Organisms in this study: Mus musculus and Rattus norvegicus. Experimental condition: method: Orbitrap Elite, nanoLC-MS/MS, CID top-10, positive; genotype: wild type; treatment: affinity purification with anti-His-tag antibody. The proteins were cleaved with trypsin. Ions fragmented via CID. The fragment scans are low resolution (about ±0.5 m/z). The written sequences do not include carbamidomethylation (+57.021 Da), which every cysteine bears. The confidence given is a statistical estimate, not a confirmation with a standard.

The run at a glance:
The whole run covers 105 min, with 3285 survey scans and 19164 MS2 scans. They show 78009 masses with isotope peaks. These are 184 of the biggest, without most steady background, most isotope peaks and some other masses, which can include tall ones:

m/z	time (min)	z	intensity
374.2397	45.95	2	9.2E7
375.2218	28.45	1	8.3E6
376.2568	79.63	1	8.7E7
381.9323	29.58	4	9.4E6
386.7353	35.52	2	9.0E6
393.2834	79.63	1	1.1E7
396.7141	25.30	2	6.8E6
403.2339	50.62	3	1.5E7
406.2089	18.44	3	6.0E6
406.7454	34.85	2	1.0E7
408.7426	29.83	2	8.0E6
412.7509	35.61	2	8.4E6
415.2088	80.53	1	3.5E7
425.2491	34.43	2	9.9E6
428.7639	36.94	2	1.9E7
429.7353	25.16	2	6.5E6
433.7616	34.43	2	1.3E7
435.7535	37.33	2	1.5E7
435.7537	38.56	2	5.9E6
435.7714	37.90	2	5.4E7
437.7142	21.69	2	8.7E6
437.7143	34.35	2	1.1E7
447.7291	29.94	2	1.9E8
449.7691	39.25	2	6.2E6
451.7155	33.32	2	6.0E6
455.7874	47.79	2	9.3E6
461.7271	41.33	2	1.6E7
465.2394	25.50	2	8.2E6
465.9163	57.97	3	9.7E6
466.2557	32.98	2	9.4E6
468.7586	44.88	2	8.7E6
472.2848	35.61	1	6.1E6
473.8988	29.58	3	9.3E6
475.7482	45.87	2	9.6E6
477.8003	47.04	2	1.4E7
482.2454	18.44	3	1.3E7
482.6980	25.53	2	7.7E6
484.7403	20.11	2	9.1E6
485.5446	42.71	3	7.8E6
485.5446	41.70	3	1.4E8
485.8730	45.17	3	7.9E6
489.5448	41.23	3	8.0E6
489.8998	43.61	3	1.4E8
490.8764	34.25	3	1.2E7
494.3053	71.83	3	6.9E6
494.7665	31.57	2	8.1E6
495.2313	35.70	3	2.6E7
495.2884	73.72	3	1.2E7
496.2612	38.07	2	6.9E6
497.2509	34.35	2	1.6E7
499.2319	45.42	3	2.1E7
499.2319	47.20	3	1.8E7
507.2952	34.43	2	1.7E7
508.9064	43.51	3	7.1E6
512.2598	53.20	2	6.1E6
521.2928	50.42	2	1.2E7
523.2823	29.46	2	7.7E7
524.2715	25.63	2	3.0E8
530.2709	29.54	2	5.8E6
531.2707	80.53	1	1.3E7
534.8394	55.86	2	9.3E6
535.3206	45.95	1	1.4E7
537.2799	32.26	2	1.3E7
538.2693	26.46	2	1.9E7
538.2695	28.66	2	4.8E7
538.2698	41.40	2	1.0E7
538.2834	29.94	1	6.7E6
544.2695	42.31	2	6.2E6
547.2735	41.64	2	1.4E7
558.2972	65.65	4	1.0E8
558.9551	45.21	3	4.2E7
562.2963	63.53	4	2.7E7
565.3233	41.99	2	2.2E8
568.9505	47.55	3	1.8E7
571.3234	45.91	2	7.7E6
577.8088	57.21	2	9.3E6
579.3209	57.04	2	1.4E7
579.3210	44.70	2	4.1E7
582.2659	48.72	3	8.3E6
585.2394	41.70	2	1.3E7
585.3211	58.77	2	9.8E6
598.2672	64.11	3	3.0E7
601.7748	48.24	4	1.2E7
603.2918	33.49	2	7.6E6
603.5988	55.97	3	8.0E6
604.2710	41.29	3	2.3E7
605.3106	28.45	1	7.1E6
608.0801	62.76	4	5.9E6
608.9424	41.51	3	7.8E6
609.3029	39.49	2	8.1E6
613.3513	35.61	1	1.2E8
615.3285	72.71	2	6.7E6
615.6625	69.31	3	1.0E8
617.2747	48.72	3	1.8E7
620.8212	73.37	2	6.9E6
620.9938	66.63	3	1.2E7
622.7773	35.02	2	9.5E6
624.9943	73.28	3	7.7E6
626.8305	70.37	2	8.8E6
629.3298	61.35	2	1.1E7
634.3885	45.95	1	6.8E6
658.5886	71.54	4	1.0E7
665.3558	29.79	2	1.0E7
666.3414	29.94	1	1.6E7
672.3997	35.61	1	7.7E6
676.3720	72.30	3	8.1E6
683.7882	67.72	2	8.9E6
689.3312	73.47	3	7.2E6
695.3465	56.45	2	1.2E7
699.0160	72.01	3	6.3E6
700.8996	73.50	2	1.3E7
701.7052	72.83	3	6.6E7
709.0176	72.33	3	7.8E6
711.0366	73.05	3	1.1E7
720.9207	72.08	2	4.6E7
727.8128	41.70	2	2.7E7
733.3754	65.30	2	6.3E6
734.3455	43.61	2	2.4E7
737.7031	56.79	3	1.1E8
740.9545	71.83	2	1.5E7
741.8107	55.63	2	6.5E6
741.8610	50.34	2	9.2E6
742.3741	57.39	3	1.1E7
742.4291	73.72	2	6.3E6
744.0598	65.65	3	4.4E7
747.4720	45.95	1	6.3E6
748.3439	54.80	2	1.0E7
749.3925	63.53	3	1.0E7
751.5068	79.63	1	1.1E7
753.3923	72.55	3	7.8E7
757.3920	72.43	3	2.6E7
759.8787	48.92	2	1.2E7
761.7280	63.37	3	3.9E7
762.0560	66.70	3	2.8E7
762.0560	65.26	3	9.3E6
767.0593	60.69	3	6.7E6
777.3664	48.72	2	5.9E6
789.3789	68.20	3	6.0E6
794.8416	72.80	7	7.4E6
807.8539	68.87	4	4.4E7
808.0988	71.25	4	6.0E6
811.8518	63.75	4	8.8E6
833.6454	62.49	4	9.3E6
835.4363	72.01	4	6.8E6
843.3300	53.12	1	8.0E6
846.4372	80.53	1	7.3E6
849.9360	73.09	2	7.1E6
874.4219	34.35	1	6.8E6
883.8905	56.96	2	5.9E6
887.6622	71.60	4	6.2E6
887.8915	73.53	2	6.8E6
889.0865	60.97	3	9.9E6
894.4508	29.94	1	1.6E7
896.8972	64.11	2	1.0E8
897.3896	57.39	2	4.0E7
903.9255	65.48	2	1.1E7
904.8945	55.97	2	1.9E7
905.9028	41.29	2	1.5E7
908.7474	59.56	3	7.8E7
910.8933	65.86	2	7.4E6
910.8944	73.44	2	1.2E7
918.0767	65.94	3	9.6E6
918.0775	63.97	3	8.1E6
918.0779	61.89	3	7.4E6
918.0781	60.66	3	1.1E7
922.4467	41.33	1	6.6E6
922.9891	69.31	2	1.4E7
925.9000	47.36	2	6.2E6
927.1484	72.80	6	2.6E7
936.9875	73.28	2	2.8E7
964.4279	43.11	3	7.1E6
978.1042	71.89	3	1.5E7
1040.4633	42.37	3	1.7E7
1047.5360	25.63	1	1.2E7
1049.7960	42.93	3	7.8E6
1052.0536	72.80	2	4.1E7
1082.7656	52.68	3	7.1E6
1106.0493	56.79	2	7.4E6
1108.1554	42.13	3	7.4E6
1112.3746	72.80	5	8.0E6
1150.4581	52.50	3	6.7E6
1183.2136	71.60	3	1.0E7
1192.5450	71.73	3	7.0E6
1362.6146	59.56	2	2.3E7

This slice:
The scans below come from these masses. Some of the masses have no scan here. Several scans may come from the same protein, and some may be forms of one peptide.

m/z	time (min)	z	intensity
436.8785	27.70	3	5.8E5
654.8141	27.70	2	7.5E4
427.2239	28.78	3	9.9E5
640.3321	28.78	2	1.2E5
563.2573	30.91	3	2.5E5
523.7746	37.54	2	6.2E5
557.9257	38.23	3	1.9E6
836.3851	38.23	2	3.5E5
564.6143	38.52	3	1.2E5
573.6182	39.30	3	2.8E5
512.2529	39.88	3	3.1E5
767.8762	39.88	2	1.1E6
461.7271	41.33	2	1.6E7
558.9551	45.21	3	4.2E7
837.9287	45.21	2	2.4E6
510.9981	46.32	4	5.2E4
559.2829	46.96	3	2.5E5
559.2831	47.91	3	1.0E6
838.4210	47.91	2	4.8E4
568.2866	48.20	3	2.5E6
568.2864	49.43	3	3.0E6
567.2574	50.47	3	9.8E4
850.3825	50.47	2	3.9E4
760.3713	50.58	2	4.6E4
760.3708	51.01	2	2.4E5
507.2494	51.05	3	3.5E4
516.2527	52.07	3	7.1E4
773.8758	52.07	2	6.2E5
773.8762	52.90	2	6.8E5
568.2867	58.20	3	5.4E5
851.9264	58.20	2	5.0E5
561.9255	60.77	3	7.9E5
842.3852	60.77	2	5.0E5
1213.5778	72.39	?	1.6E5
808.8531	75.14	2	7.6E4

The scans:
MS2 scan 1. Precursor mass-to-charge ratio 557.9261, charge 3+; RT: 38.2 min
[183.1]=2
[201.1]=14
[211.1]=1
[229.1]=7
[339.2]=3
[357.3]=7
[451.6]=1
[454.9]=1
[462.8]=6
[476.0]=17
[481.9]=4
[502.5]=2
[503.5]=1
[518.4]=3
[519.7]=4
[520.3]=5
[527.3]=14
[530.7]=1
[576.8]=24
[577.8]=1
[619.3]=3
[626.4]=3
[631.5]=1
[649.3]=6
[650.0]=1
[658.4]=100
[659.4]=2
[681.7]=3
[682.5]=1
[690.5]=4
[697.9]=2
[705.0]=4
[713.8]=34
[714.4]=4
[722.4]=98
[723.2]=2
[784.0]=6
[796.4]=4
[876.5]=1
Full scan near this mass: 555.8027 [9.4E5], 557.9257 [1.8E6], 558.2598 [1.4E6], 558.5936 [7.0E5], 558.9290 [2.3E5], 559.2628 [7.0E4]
Matches:
* DLQYVEKM(ox)ENQMK [highly likely]
Matched peaks:
- y10^2, 658.4
- y11^2, 722.4
- y9^2 or b9^2, 576.8
- y11-18^3, 476.0
- y8^2, 527.3
- a2, 201.1
- b2, 229.1
- b3, 357.3
- y7^2, 462.8
- y5, 649.3
- y6, 796.4
- b3-18, 339.2
- b5, 619.3
- y8-18^2, 518.4
- b11^2, 697.9
- b7, 876.5

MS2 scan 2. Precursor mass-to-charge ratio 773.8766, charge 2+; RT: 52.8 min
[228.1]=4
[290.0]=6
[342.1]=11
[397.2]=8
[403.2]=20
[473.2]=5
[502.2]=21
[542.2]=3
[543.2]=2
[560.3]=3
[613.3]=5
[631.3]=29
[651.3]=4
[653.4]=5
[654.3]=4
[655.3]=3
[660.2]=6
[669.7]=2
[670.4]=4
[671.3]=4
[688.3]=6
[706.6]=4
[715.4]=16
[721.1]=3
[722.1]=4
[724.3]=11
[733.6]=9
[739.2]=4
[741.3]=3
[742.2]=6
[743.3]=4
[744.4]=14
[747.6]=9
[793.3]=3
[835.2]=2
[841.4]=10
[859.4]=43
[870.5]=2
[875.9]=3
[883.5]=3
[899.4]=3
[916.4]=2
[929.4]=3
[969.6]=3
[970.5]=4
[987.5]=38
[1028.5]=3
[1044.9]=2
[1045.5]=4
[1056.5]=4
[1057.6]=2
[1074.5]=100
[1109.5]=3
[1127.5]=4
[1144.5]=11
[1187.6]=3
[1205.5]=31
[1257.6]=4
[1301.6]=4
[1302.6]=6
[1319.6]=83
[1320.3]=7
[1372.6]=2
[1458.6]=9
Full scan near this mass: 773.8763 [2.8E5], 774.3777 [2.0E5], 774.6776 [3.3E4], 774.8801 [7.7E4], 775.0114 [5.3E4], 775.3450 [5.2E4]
Matches:
* VQNMSQS(fo)IEVLDR [highly likely]
Matched peaks:
- y9, 1074.5
- y11, 1319.6
- y7, 859.4
- y8, 987.5
- y10, 1205.5
- y5, 631.3
- y4, 502.2
- y3, 403.2
- y12-18^2, 715.4
- y6, 744.4
- b3, 342.1
- y12^2, 724.3
- b10, 1144.5
- y7-18, 841.4
- b6, 688.3
- y11-17, 1302.6
- y2, 290.0
- y5-18, 613.3
- b4, 473.2
- b2, 228.1
- b10-17, 1127.5
- y11-18, 1301.6
- y8-17, 970.5
- y9-18, 1056.5
- b11, 1257.6
- b9, 1045.5
- b5-18, 542.2
- b8-17, 899.4
- b5, 560.3
- b9-17, 1028.5
- y8-18, 969.6
- y10-18, 1187.6
- b12, 1372.6
- b8, 916.4

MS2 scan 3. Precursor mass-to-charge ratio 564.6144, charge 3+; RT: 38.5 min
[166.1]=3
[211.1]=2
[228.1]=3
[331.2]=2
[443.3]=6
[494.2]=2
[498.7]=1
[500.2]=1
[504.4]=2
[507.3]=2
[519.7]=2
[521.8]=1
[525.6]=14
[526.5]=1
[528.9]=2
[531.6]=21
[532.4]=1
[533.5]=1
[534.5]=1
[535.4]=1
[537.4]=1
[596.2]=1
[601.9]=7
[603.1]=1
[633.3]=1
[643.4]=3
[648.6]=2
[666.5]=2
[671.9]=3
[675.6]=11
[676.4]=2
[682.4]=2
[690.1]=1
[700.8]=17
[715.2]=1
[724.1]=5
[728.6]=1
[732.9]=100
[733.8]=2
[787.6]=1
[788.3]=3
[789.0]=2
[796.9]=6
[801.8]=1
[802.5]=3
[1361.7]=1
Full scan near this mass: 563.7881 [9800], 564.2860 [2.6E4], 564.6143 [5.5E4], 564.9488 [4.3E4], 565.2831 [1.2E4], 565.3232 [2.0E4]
Matches:
* VQN(deam)M(ox)SQSIEVLDRR [highly likely]
* VQNM(ox)SQ(deam)SIEVLDRR [less likely]
The doubt is over which residue is modified.
Matched peaks, taking the likeliest candidate:
- y12^2, 732.9
- y13^3, 531.6
- y13-18^3, 525.6
- y11^2, 675.6
- y10^2, 601.9
- y13^2, 796.9
- b2, 228.1
- y2^2, 166.1
- y2, 331.2
- y8^2, 494.2
- b2-17, 211.1
- b12, 1361.7

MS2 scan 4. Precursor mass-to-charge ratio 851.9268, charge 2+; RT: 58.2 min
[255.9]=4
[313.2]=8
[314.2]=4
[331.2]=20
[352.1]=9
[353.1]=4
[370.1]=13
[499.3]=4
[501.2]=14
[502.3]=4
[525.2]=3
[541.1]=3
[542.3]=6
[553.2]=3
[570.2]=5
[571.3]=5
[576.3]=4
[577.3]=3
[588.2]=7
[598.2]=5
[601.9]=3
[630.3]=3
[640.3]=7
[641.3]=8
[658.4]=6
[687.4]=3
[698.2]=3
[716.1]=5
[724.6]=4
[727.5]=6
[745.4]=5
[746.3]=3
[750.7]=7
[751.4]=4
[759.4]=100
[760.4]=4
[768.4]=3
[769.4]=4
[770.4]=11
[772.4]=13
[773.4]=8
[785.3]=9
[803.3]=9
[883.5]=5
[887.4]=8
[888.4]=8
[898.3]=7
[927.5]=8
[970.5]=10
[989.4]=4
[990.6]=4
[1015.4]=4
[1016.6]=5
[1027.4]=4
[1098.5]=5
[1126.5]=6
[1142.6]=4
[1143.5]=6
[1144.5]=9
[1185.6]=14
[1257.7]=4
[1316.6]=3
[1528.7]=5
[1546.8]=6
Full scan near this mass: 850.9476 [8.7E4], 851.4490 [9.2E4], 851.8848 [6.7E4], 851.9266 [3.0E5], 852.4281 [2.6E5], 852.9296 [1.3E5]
Against scan 2, the neutral mass is about 156.10 Da heavier. Shared peaks include that scan's b10 and b11. Shifted by that mass: that scan's b12 to 1528.7 (b13 here), y4 to 658.4 (y5 here).
Matches:
* (fo)-VQNMSQSIEVLDRR [highly likely]
Matched peaks:
- y2, 331.2
- b4, 501.2
- y10-17, 1185.6
- b3, 370.1
- y6-17, 770.4
- y8-17, 970.5
- b7-18, 785.3
- b3-18, 352.1
- b10, 1144.5
- b7, 803.3
- y5-17, 641.3
- y2-18, 313.2
- b5, 588.2
- b8-18, 898.3
- y5-18, 640.3
- y4-17, 542.3
- b10-18, 1126.5
- y5, 658.4
- b5-18, 570.2
- b13, 1528.7
- y7-17, 883.5
- y9-17, 1098.5
- b4 M+1, 502.3
- y6-18, 769.4
- b9-18, 1027.4
- b11, 1257.7
- y11-17, 1316.6
- y10^2, 601.9

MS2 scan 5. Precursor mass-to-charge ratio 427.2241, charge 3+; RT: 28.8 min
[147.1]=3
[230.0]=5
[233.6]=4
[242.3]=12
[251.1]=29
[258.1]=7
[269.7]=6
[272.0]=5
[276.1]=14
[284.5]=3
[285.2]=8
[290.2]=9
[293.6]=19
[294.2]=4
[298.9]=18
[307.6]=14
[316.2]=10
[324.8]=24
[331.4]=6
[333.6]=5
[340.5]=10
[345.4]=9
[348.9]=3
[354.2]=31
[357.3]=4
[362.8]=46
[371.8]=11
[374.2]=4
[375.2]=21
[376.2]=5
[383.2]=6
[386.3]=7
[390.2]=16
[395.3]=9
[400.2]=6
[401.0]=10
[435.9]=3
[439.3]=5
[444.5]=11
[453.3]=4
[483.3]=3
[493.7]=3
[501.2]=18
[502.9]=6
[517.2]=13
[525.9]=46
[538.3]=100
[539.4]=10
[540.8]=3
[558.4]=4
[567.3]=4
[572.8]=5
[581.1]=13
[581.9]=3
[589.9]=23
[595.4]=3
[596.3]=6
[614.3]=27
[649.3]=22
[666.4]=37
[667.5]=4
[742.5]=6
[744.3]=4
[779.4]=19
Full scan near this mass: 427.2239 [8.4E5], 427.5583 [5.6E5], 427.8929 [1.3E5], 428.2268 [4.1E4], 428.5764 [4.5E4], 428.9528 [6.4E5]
Matches:
* TQRDLQYVEK [almost certain]
Matched peaks:
- y4, 538.3
- b6-18^2, 362.8
- y8^2, 525.9
- y5, 666.4
- b4^2, 251.1
- b5, 614.3
- y5-18^2, 324.8
- y9^2, 589.9
- y5-17, 649.3
- y3, 375.2
- y6, 779.4
- b4, 501.2
- y6^2, 390.2
- b5^2, 307.6
- y2, 276.1
- b6^2, 371.8
- y4 M+1, 539.4
- y2-18, 258.1
- b8^2, 502.9
- b5-18, 596.3
- b6, 742.5
- y5^2, 333.6
- y3 M+1, 376.2
- b7^2, 453.3
- y5 M+1, 667.5
- b9^2, 567.3
- y1, 147.1
- b4-18, 483.3

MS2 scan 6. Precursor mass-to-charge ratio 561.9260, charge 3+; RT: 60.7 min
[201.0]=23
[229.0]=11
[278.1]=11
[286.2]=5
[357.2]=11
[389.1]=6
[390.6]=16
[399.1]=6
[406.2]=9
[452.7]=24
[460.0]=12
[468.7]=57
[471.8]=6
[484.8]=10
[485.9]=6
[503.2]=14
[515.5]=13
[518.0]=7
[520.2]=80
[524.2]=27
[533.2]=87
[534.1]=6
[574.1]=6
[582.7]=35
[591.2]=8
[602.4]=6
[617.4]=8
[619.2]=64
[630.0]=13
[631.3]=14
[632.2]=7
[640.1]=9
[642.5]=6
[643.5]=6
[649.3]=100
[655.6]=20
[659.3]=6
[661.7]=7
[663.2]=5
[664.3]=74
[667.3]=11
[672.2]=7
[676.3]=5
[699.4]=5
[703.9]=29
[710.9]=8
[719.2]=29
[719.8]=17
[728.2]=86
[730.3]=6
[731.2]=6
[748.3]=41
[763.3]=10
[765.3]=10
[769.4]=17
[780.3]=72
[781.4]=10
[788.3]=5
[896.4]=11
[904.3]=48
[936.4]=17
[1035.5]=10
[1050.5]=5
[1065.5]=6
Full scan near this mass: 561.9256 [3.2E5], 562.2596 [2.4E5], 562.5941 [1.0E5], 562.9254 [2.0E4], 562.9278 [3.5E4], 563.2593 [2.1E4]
Compared with scan 1, the neutral mass is about 12.00 Da heavier. Shared peaks include that scan's b2, b3, b5 and y5. Moved by the same mass, divided by the ion's charge: scan 1's b11^2 to 703.9, y7^2 to 468.7, y8^2 to 533.2, y10^2 to 664.3, y11^2 to 728.2.
Matches:
* DLQYVEK(fo)MENQMK [highly likely]
Matched peaks:
- y5, 649.3
- y8^2, 533.2
- y11^2, 728.2
- y4 or b4, 520.2
- y10^2, 664.3
- y6, 780.3
- b5, 619.2
- y7^2, 468.7
- b7, 904.3
- b6, 748.3
- y9^2 or b9^2, 582.7
- b11^2, 703.9
- b7^2, 452.7
- a2, 201.0
- b12^2, 769.4
- y7, 936.4
- y6^2, 390.6
- b4-17 or y4-17, 503.2
- b3, 357.2
- y2, 278.1
- b2, 229.0
- y6 M+1, 781.4
- b8, 1035.5
- y6-17, 763.3
- y3, 406.2
- b10^2, 640.1
- a5, 591.2
- b6-18, 730.3
- y8, 1065.5

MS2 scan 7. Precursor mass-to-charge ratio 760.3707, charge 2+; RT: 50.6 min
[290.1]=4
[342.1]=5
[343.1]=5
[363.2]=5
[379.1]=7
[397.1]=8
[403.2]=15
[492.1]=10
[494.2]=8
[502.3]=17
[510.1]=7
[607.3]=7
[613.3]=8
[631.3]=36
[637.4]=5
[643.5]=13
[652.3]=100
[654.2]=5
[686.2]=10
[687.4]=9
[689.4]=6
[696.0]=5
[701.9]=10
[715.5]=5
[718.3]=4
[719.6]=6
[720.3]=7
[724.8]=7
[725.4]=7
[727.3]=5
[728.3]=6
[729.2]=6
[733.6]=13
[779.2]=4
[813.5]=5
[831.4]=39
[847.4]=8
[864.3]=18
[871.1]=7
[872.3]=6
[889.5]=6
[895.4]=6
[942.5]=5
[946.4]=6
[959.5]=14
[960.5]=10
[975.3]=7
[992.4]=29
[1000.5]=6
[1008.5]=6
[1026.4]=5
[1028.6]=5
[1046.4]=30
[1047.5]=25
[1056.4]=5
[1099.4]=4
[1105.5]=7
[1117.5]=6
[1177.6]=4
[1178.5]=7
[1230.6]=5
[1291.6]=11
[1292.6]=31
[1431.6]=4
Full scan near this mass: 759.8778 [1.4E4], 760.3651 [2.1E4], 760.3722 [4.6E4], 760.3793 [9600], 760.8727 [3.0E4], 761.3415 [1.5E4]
Against scan 2, the neutral mass is about 27.01 Da lighter. Recurring here: scan 2's y2, y3, y4 and y5. Moved by the same mass: scan 2's b8 to 889.5, b10 to 1117.5, b11 to 1230.6, y11 to 1292.6.
Matches:
* VQN(deam)MSQSIEVLDR [highly likely]
* VQ(deam)NMSQSIEVLDR [less likely]
The doubt is over which residue is modified.
Matched peaks, taking the likeliest candidate:
- y7, 831.4
- y5, 631.3
- y11, 1292.6
- y9, 1046.4
- y9 M+1, 1047.5
- y4, 502.3
- y3, 403.2
- y8, 959.5
- y8 M+1, 960.5
- y12-18^2, 701.9
- y5-18, 613.3
- b9-18, 1000.5
- b6, 689.4
- b8, 889.5
- b10, 1117.5
- b3, 343.1
- y9-18, 1028.6
- y6-17, 727.3
- y8-17, 942.5
- y7-18, 813.5
- b11, 1230.6
- y2, 290.1
- b10-18, 1099.4
- y10, 1177.6

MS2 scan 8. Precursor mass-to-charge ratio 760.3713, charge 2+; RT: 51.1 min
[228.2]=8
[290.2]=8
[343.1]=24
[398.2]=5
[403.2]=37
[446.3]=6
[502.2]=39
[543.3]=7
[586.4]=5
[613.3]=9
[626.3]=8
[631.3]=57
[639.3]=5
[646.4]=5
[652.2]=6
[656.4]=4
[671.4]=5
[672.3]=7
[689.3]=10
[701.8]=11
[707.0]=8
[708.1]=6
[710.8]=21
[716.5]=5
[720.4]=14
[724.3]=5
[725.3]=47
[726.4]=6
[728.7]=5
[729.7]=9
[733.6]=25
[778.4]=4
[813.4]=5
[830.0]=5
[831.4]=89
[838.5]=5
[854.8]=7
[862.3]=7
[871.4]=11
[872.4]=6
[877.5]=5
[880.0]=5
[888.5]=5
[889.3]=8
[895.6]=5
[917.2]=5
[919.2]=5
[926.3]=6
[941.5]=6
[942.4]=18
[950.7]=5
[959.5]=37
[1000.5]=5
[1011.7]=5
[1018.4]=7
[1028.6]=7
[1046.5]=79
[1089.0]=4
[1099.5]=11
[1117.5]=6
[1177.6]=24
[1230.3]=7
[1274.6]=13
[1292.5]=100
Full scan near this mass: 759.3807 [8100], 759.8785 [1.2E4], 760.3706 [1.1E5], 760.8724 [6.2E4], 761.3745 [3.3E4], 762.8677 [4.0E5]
Same precursor as scan 7. Shared peaks include scan 7's y3, y4, y5, y7, y8, y9, y10 and y11.
Matches:
* VQN(deam)MSQSIEVLDR [almost certain]
Matched peaks:
- y11, 1292.5
- y7, 831.4
- y9, 1046.5
- y5, 631.3
- y4, 502.2
- y8, 959.5
- y3, 403.2
- y10, 1177.6
- b3, 343.1
- y12^2, 710.8
- y8-17, 942.4
- y11-18, 1274.6
- y12-18^2, 701.8
- b8-18, 871.4
- b10-18, 1099.5
- b6, 689.3
- y5-18, 613.3
- y2, 290.2
- b8, 889.3
- b2, 228.2
- b9, 1018.4
- b5-18, 543.3
- b6-17, 672.3
- y9-18, 1028.6
- b10, 1117.5
- a4, 446.3
- y8-18, 941.5
- y7-18, 813.4
- b6-18, 671.4
- b9-18, 1000.5

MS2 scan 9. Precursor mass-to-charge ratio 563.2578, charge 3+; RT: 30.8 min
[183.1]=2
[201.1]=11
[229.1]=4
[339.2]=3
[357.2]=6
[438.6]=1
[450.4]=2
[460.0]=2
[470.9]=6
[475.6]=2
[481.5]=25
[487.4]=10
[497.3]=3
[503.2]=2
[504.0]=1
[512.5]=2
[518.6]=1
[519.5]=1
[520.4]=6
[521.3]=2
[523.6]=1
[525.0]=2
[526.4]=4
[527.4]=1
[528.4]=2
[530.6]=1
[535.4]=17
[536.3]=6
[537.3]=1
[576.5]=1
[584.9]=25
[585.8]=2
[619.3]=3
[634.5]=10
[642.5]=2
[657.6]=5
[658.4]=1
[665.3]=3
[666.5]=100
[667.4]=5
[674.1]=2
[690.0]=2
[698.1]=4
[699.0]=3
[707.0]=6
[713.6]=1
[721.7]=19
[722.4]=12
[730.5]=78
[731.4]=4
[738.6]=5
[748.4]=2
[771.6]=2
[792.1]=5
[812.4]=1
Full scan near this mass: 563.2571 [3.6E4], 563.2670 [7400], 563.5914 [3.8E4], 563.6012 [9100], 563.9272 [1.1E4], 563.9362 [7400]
Relative to scan 1, this peptide measures about 16.00 Da heavier. The peaks in common include scan 1's b2, b3, b5 and b11^2. Shifted by that mass, divided by the ion's charge: that scan's y5 to 665.3, y7^2 to 470.9, y8^2 to 535.4, y10^2 to 666.5, y11^2 to 730.5.
Matches:
* DLQYVEKM(ox)ENQM(ox)K [almost certain]
Matched peaks:
- y10^2, 666.5
- y11^2, 730.5
- y9^2, 584.9
- y11-18^3, 481.5
- y11-18^2 or y11-17^2, 721.7
- y8^2, 535.4
- a2, 201.1
- y11^3, 487.4
- y7^2, 470.9
- b3, 357.2
- b4, 520.4
- b2, 229.1
- b11^2, 698.1
- b3-18, 339.2
- b5, 619.3
- y5, 665.3
- b4 M+1, 521.3
- b6, 748.4

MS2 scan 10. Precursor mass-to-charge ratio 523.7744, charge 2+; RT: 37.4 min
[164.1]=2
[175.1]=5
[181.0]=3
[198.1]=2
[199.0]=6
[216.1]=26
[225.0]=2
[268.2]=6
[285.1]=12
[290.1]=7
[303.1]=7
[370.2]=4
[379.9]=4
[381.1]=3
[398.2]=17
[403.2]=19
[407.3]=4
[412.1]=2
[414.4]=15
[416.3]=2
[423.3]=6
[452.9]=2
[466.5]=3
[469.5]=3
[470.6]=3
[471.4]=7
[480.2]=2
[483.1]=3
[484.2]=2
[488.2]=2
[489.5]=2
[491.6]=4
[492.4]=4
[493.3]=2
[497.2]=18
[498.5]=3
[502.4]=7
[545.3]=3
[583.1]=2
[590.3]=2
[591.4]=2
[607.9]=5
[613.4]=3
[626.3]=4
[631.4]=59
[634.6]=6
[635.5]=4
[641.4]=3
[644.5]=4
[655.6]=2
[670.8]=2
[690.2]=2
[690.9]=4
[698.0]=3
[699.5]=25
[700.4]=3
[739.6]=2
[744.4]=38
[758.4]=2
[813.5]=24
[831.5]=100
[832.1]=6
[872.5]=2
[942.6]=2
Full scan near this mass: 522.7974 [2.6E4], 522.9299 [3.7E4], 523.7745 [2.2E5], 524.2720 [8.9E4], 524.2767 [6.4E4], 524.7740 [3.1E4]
Compared with scan 7, the neutral mass is about 473.19 Da lighter. The peaks in common include that scan's y2, y3, y4, y5 and y7. Shifted by that mass: scan 7's b6 to 216.1 (b2 here).
Matches:
* SQSIEVLDR [almost certain]
Matched peaks:
- y7, 831.5
- y5, 631.4
- y6, 744.4
- b2, 216.1
- y7-18, 813.5
- y3, 403.2
- b4-18, 398.2
- b3-18, 285.1
- b3, 303.1
- y4, 502.4
- y2, 290.1
- b2-17, 199.0
- y1, 175.1
- b6-18, 626.3
- y5-18, 613.4
- b5, 545.3
- y8-17, 942.6
- b2-18, 198.1
- b8, 872.5

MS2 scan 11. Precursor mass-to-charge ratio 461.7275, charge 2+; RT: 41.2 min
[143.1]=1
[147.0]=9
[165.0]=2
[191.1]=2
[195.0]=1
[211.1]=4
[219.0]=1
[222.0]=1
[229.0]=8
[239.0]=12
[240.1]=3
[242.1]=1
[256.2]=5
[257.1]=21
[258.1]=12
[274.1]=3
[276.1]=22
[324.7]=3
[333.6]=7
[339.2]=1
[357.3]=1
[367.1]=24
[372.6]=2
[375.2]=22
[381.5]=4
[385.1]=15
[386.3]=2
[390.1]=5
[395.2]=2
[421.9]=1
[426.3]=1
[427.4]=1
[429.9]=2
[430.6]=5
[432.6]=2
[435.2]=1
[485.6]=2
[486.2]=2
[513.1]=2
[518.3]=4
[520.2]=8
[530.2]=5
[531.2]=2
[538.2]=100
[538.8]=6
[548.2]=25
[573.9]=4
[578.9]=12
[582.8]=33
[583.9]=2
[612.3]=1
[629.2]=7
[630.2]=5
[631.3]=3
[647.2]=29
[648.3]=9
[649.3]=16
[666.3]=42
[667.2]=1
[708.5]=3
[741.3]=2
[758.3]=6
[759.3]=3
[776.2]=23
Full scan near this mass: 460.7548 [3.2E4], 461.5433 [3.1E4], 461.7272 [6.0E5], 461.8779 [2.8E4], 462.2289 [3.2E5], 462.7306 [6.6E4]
Relative to scan 5, the neutral mass is about 357.21 Da lighter. Recurring here: that scan's y1, y2, y3, y4, y5, y5^2 and y6^2. Moved by the same mass: scan 5's b5 to 257.1 (b2 here), b6 to 385.1 (b3 here).
Matches:
* (fo)-DLQYVEK [more likely than not]
Matched peaks:
- y4, 538.2
- y5, 666.3
- b5, 647.2
- b4, 548.2
- b3-18, 367.1
- b6, 776.2
- y3, 375.2
- y2, 276.1
- b2, 257.1
- y5-17, 649.3
- b3, 385.1
- b2-18, 239.0
- b5 M+1, 648.3
- y1, 147.0
- a2, 229.0
- y5^2, 333.6
- b5-18, 629.2
- b6-18, 758.3
- y6^2, 390.1
- b4-18, 530.2
- y5 M+1, 667.2

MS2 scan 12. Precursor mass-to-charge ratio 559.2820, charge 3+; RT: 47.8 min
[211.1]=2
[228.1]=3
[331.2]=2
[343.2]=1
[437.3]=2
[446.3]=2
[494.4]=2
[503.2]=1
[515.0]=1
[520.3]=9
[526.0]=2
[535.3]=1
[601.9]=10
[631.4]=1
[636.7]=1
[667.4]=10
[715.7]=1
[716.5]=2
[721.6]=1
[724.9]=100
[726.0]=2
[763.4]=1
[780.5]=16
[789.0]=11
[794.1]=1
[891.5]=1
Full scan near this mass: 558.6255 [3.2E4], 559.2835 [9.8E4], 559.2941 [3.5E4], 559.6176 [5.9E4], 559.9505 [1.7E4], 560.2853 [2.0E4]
Against scan 3, the neutral mass is about 16.00 Da lighter. The peaks in common include that scan's b2, y2 and y10^2. Shifted by that mass, divided by the ion's charge: scan 3's y11^2 to 667.4, y12^2 to 724.9, y13^2 to 789.0.
Matches:
* VQN(deam)MSQSIEVLDRR [almost certain]
Matched peaks:
- y12^2, 724.9
- y13^2, 789.0
- y10^2, 601.9
- y11^2, 667.4
- y13-18^3, 520.3
- b2, 228.1
- y2, 331.2

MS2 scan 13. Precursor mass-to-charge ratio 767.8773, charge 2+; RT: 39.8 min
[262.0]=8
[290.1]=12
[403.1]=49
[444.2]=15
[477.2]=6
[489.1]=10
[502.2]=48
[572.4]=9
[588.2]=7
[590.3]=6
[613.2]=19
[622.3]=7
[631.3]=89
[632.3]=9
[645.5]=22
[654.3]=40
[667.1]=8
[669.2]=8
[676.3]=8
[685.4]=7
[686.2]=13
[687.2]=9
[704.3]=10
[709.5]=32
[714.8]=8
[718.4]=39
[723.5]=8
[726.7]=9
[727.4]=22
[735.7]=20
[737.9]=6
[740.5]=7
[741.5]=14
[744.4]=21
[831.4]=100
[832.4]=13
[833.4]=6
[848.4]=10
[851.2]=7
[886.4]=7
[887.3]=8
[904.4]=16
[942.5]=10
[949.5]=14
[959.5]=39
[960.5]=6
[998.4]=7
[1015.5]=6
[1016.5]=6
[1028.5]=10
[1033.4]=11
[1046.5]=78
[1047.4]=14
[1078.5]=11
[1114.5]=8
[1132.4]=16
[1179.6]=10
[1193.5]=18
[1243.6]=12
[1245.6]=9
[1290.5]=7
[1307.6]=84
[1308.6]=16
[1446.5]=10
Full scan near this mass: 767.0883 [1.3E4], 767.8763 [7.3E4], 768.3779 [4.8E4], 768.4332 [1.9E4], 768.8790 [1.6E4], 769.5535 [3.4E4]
Relative to scan 2, this peptide measures about 12.00 Da lighter. Recurring here: scan 2's y2, y3, y4, y5 and y6. Shifted by that mass: that scan's b8 to 904.4, b9 to 1033.4, b10 to 1132.4, b11 to 1245.6, y10 to 1193.5.
Matches:
* VQNM(ox)SQSIEVLDR [almost certain]
Matched peaks:
- y7, 831.4
- y5, 631.3
- y11, 1307.6
- y9, 1046.5
- y3, 403.1
- y4, 502.2
- y11^2, 654.3
- y12^2, 718.4
- y8, 959.5
- y12-18^2, 709.5
- y11-18^2, 645.5
- y6-17, 727.4
- y6, 744.4
- y5-18, 613.2
- y10, 1193.5
- y11 M+1, 1308.6
- b10, 1132.4
- b8, 904.4
- y9 M+1, 1047.4
- y7 M+1, 832.4
- b6-18, 686.2
- y2, 290.1
- b9, 1033.4
- b6, 704.3
- b4, 489.1
- y8-17, 942.5
- y9-18, 1028.5
- b11, 1245.6
- y5 M+1, 632.3
- b10-18, 1114.5
- b8-17, 887.3
- b8-18, 886.4
- y10-18^2, 588.2
- y11-17, 1290.5
- b9-18, 1015.5
- y8 M+1, 960.5

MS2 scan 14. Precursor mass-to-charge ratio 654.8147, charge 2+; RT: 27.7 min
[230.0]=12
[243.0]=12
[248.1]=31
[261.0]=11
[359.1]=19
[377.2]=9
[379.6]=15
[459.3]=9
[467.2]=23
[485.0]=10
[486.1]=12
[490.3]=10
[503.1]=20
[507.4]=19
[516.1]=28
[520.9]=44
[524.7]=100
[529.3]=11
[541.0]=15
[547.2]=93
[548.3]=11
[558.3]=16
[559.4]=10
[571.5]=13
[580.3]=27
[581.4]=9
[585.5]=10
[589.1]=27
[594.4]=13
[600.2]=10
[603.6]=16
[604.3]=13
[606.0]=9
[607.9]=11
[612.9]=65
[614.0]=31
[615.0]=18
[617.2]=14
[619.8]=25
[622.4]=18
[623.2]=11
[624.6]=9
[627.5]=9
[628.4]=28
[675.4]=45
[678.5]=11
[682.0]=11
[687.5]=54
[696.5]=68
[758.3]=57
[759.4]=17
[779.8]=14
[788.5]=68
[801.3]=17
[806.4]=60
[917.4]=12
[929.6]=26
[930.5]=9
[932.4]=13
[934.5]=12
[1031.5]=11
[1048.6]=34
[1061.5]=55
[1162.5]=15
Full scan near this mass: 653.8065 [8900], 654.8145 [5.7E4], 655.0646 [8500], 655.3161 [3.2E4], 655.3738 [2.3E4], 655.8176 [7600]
Matches:
* MENQMKGLETK [almost certain]
Matched peaks:
- y9^2, 524.7
- y5, 547.2
- y7, 806.4
- b9, 1061.5
- y6, 675.4
- y9, 1048.6
- y2, 248.1
- b4, 503.1
- y3-18, 359.1
- b7-18, 801.3
- b10, 1162.5
- b5-17, 617.2
- b8, 932.4
- y8, 934.5
- b4-17, 486.1
- b2-18, 243.0
- y8-17, 917.4
- y5 M+1, 548.3
- y9-17, 1031.5
- b2, 261.0
- y5-18, 529.3
- y4, 490.3
- y3, 377.2

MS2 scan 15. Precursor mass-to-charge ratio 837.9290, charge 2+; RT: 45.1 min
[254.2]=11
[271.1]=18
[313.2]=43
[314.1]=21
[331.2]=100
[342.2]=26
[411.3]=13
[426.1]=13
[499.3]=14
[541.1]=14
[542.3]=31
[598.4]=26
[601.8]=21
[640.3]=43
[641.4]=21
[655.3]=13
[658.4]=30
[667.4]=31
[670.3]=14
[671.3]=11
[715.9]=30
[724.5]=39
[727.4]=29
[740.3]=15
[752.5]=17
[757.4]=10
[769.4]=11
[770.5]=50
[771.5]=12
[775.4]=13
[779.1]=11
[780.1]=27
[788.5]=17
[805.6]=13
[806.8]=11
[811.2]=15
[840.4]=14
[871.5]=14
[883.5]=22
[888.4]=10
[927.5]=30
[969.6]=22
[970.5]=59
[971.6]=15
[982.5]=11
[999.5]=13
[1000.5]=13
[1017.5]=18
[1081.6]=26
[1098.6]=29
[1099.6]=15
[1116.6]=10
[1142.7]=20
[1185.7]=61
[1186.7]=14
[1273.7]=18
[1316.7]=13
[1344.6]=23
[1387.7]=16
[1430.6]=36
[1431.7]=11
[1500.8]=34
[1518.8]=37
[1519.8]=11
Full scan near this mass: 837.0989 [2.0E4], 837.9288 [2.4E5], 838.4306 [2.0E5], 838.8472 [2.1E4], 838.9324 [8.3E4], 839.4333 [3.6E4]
Relative to scan 12, the neutral mass is about 0.98 Da lighter. Recurring here: scan 12's y2, y10^2, y11^2, y12^2 and y13^2.
Matches:
* VQNMSQSIEVLDRR [almost certain]
Matched peaks:
- y2, 331.2
- y10-17, 1185.7
- y8-17, 970.5
- y5-18, 640.3
- y2-18, 313.2
- y12^2, 724.5
- b13, 1500.8
- y11^2, 667.4
- b5-18, 542.3
- y5, 658.4
- b3, 342.2
- b12, 1344.6
- y7-17, 883.5
- y10^2, 601.8
- b9, 1017.5
- y13^2, 788.5
- y8-17 M+1, 971.6
- b8-17, 871.5
- y10-17 M+1, 1186.7
- b6-18, 670.3
- y11-17 or a12, 1316.7
- b9-18, 999.5
- b7, 775.4
- y6-18, 769.4
- b10, 1116.6
- b8, 888.4
- b7-18, 757.4

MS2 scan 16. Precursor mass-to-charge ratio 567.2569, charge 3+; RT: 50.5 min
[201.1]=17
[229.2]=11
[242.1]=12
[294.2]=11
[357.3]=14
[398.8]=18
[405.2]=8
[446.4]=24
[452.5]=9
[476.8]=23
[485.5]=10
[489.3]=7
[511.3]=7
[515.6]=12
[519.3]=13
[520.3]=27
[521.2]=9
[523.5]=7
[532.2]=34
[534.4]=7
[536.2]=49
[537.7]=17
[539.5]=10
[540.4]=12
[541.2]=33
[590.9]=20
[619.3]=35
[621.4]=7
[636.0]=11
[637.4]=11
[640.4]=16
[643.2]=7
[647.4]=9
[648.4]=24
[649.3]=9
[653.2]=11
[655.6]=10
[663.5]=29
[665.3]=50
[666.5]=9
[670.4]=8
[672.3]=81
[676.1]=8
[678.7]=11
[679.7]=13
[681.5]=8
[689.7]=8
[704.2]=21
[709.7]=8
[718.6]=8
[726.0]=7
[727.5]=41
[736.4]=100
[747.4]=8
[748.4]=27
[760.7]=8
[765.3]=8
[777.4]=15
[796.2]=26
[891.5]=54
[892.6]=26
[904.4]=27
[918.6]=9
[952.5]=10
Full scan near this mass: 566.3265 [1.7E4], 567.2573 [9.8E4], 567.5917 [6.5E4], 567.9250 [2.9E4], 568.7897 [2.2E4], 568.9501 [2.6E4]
Against scan 9, this peptide measures about 12.00 Da heavier. Shared peaks include that scan's b2, b3, b4, b5, b6 and y5. Shifted by that mass, divided by the ion's charge: scan 9's y7^2 to 476.8, y8^2 to 541.2, y9^2 to 590.9, y10^2 to 672.3, y11^2 to 736.4.
Matches:
* DLQYVEK(fo)MENQM(ox)K [highly likely]
Matched peaks:
- y11^2, 736.4
- y10^2, 672.3
- y5, 665.3
- y4, 536.2
- y11-18^2, 727.5
- b5, 619.3
- y8-18^2, 532.2
- y8^2, 541.2
- b4, 520.3
- b6, 748.4
- b7, 904.4
- y6, 796.2
- y7^2, 476.8
- y9^2, 590.9
- y6^2, 398.8
- a2, 201.1
- b12^2, 777.4
- b3, 357.3
- y2, 294.2
- b2, 229.2
- y7, 952.5
- b4 M+1, 521.2
- y5 M+1, 666.5

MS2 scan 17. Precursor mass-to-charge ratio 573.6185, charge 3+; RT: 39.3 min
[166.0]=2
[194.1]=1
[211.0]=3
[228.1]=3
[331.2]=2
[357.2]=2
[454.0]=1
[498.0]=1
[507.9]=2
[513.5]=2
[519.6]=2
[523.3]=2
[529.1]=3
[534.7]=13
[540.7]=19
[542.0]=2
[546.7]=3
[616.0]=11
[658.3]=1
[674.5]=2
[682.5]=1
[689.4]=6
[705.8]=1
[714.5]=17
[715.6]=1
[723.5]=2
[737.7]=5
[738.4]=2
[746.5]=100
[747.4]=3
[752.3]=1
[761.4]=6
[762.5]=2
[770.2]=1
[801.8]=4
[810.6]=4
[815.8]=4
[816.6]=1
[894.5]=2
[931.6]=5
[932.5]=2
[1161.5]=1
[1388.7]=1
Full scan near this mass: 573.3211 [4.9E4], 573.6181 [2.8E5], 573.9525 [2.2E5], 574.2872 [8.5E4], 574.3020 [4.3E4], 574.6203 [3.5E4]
Compared with scan 3, this peptide measures about 27.01 Da heavier. Recurring here: that scan's b2 and y2. Moved by the same mass, divided by the ion's charge: that scan's b12 to 1388.7, y11^2 to 689.4, y12^2 to 746.5, y13^2 to 810.6, y13^3 to 540.7.
Matches:
* VQNM(ox)SQS(fo)IEVLDRR [about even]
* VQNM(ox)S(fo)QSIEVLDRR [less likely]
The doubt is over which residue is modified.
Matched peaks, taking the likeliest candidate:
- y12^2, 746.5
- y13^3, 540.7
- y13-18^3, 534.7
- y10^2, 616.0
- y11^2, 689.4
- y13^2, 810.6
- b2, 228.1
- b2-17, 211.0
- y2, 331.2
- b12, 1388.7

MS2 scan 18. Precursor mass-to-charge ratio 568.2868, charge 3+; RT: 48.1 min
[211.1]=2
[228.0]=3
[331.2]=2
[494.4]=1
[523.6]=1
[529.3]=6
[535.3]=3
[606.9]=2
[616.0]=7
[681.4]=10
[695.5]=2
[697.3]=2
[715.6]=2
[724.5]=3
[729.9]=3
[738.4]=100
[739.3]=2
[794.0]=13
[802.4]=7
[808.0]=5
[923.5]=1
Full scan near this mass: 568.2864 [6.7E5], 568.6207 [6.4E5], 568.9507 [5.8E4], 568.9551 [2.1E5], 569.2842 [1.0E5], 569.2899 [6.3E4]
Matches:
* VQNMS(fo)QSIEVLDRR [less likely]
* VQNMSQS(fo)IEVLDRR [less likely]
The doubt is over which residue is modified.
Matched peaks, taking the likeliest candidate:
- y12^2, 738.4
- y11^2, 681.4
- y10^2, 616.0
- y13^2, 802.4
- y13^3, 535.3
- b2, 228.0
- b2-17, 211.1
- y10-18^2, 606.9
- y2, 331.2

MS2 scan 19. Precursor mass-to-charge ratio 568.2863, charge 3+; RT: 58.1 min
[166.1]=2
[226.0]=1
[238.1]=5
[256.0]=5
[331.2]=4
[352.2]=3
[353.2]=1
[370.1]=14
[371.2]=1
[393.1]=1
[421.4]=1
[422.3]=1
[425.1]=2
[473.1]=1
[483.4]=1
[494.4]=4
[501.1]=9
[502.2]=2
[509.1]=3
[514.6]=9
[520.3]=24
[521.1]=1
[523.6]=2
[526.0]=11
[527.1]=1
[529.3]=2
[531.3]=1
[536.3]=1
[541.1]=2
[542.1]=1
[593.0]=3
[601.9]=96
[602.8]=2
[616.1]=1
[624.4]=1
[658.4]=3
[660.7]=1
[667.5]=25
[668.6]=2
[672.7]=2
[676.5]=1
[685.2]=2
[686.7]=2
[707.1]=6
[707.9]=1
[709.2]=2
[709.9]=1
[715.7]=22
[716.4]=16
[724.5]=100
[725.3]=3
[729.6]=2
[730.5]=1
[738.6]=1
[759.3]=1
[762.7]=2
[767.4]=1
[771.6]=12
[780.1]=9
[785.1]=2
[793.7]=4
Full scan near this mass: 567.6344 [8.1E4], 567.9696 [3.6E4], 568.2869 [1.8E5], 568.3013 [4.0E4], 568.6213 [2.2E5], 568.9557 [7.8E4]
Matches:
* (fo)-VQNMSQSIEVLDRR [about even]
Matched peaks:
- y12^2, 724.5
- y10^2, 601.9
- y11^2, 667.5
- y12-17^2 or y12-18^2, 715.7
- b3, 370.1
- y13^3, 526.0
- b4, 501.1
- b2, 256.0
- b2-18, 238.1
- y2, 331.2
- y8^2, 494.4
- y5, 658.4
- b3-18, 352.2
- b4 M+1, 502.2
- b3 M+1, 371.2

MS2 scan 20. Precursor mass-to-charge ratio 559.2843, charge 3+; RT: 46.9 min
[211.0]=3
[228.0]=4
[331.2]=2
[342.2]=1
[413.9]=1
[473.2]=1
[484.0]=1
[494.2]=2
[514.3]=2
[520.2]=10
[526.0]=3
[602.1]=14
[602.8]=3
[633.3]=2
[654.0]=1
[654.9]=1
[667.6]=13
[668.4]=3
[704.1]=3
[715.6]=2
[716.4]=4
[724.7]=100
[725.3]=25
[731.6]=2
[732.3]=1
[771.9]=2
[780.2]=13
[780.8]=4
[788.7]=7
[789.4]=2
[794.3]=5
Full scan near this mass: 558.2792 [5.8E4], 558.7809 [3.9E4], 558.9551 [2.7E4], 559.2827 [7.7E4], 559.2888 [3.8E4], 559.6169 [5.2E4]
Same precursor as scan 12. A modification may sit on another residue here, which would move the fragments between the two sites. The peaks in common include scan 12's b2, y2, y10^2, y11^2 and y12^2.
Matches:
* VQNMSQ(deam)SIEVLDRR [more likely than not]
* VQN(deam)MSQSIEVLDRR [less likely]
The doubt is over which residue is modified.
Matched peaks, taking the likeliest candidate:
- y12^2, 724.7
- y10^2, 602.1
- y13-18^2, 780.2
- y11^2, 667.6
- b2, 228.0
- b2-17, 211.0
- y2, 331.2

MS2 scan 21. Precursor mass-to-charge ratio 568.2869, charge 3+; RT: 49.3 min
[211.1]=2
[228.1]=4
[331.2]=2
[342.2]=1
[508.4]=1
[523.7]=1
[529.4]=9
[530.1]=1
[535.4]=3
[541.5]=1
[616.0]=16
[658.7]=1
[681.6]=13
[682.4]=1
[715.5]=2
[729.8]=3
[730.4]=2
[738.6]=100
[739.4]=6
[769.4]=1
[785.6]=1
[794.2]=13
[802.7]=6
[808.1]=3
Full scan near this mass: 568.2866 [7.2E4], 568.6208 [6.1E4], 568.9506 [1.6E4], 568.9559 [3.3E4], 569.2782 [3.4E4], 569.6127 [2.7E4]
Relative to scan 15, this peptide measures about 28.00 Da heavier. Shifted by that mass, divided by the ion's charge: scan 15's y10^2 to 616.0, y11^2 to 681.6, y12^2 to 738.6, y13^2 to 802.7.
Matches:
* VQNMSQS(fo)IEVLDRR [more likely than not]
* VQNMS(fo)QSIEVLDRR [less likely]
The doubt is over which residue is modified.
Matched peaks, taking the likeliest candidate:
- y12^2, 738.6
- y10^2, 616.0
- y11^2, 681.6
- y13-18^3, 529.4
- y13^2, 802.7
- b2, 228.1
- y13^3, 535.4

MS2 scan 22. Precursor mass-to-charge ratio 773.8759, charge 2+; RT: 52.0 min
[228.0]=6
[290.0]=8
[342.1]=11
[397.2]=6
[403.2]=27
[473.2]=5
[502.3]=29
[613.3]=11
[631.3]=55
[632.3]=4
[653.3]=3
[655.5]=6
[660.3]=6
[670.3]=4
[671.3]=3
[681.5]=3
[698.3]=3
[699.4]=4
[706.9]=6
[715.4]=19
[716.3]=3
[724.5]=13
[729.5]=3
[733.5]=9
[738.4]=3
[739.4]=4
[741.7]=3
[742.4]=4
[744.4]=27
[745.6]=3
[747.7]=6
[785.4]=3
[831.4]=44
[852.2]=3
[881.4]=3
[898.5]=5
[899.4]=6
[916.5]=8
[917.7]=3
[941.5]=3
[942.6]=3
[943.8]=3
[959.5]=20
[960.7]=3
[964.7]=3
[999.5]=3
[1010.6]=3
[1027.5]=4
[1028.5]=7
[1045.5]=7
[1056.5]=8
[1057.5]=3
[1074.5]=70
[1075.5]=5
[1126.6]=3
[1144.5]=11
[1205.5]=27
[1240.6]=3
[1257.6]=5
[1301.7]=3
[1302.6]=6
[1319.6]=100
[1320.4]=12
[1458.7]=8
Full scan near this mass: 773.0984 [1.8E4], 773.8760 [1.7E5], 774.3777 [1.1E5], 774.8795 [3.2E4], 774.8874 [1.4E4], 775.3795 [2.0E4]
Same precursor as scan 2. A modification may sit on another residue here, which would move the fragments between the two sites. Shared peaks include that scan's y3, y4, y5, y6, y9, y10, y11 and y12^2.
Matches:
* VQNMS(fo)QSIEVLDR [highly likely]
Matched peaks:
- y11, 1319.6
- y9, 1074.5
- y5, 631.3
- y7, 831.4
- y4, 502.3
- y10, 1205.5
- y6, 744.4
- y3, 403.2
- y8, 959.5
- y12-18^2, 715.4
- y12^2, 724.5
- y11 M+1, 1320.4
- b3, 342.1
- y5-18, 613.3
- b10, 1144.5
- y2, 290.0
- y9-18, 1056.5
- b8, 916.5
- b9, 1045.5
- b9-17, 1028.5
- y11-17, 1302.6
- b2, 228.0
- b8-17, 899.4
- y11^2, 660.3
- b11, 1257.6
- b8-18, 898.5
- b4, 473.2
- y9 M+1, 1075.5
- b6-17, 699.4
- b9-18, 1027.5
- y5 M+1, 632.3
- b6, 716.3
- b7-18, 785.4
- y8-18, 941.5
- b6-18, 698.3
- y8 M+1, 960.7
- y11-18, 1301.7
- y6 M+1, 745.6
- b11-17, 1240.6
- b10-18, 1126.6

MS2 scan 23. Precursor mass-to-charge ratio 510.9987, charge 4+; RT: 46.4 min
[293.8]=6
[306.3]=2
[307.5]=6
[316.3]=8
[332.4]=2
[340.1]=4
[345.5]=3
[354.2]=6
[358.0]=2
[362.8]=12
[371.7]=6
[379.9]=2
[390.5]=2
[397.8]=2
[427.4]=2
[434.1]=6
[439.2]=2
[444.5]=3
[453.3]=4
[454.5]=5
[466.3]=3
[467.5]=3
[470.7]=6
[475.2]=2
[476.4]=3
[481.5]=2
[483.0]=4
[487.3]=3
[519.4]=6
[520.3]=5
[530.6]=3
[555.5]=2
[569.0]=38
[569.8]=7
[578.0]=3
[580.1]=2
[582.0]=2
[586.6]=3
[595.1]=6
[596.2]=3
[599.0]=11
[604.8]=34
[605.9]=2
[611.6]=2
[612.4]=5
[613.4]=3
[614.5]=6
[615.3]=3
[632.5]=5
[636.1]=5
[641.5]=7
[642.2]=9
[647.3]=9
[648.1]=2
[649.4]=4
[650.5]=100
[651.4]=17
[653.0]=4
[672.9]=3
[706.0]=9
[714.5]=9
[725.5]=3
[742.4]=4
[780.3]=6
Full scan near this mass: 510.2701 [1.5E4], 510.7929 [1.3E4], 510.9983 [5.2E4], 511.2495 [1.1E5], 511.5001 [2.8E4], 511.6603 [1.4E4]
Matches:
* TQRDLQYVEKMENQMK [almost certain]
Matched peaks:
- y10^2, 650.5
- y9^2, 569.0
- y14^3, 604.8
- b6-18^2, 362.8
- y14-18^3 or y14-17^3, 599.0
- y11^2, 714.5
- y6, 780.3
- b6, 742.4

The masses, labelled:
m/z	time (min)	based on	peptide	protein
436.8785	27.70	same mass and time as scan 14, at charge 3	MENQMKGLETK	Olfm1
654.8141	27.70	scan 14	MENQMKGLETK	Olfm1
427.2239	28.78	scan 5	TQRDLQYVEK	Olfm1
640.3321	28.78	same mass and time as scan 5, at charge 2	TQRDLQYVEK	Olfm1
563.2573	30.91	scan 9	DLQYVEKM(ox)ENQM(ox)K	Olfm1
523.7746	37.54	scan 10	SQSIEVLDR	Olfm1
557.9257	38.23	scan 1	DLQYVEKM(ox)ENQMK	Olfm1
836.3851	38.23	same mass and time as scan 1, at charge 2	DLQYVEKM(ox)ENQMK	Olfm1
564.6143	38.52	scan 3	VQN(deam)M(ox)SQSIEVLDRR (site uncertain)	Olfm1
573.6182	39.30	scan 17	VQNM(ox)SQS(fo)IEVLDRR (site uncertain)	Olfm1
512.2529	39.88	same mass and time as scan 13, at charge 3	VQNM(ox)SQSIEVLDR	Olfm1
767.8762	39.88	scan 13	VQNM(ox)SQSIEVLDR	Olfm1
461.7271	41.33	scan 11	(fo)-DLQYVEK (uncertain)	Olfm1, if the peptide is right
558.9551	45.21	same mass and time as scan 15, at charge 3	VQNMSQSIEVLDRR	Olfm1
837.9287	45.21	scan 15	VQNMSQSIEVLDRR	Olfm1
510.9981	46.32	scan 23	TQRDLQYVEKMENQMK	Olfm1
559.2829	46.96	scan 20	VQNMSQ(deam)SIEVLDRR (site uncertain)	Olfm1
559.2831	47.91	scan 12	VQN(deam)MSQSIEVLDRR	Olfm1
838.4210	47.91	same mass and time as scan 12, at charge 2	VQN(deam)MSQSIEVLDRR	Olfm1
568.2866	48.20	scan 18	VQNMS(fo)QSIEVLDRR (only a guess)	Olfm1, if the peptide is right
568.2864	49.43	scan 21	VQNMSQS(fo)IEVLDRR (site uncertain)	Olfm1
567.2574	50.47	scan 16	DLQYVEK(fo)MENQM(ox)K	Olfm1
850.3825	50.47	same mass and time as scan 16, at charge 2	DLQYVEK(fo)MENQM(ox)K	Olfm1
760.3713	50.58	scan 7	VQN(deam)MSQSIEVLDR (site uncertain)	Olfm1
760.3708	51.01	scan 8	VQN(deam)MSQSIEVLDR	Olfm1
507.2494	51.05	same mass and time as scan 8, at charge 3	VQN(deam)MSQSIEVLDR	Olfm1
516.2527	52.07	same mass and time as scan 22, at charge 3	VQNMS(fo)QSIEVLDR	Olfm1
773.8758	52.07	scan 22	VQNMS(fo)QSIEVLDR	Olfm1
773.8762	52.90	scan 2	VQNMSQS(fo)IEVLDR	Olfm1
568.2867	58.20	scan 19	(fo)-VQNMSQSIEVLDRR (only a guess)	Olfm1, if the peptide is right
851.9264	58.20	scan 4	(fo)-VQNMSQSIEVLDRR	Olfm1
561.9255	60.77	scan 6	DLQYVEK(fo)MENQMK	Olfm1
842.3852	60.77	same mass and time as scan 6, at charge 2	DLQYVEK(fo)MENQMK	Olfm1
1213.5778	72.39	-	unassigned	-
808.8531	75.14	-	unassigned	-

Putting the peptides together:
- Scans 1, 2, 3, 4, 5, 6, 7, 8, 9, 10, 12, 13, 14, 15, 16, 17, 20, 21, 22 and 23: 7 peptides of Noelin (Olfm1, O88998). These scans cover residues 101-135 of its 485 residues. Scans 11, 18 and 19 may belong here too.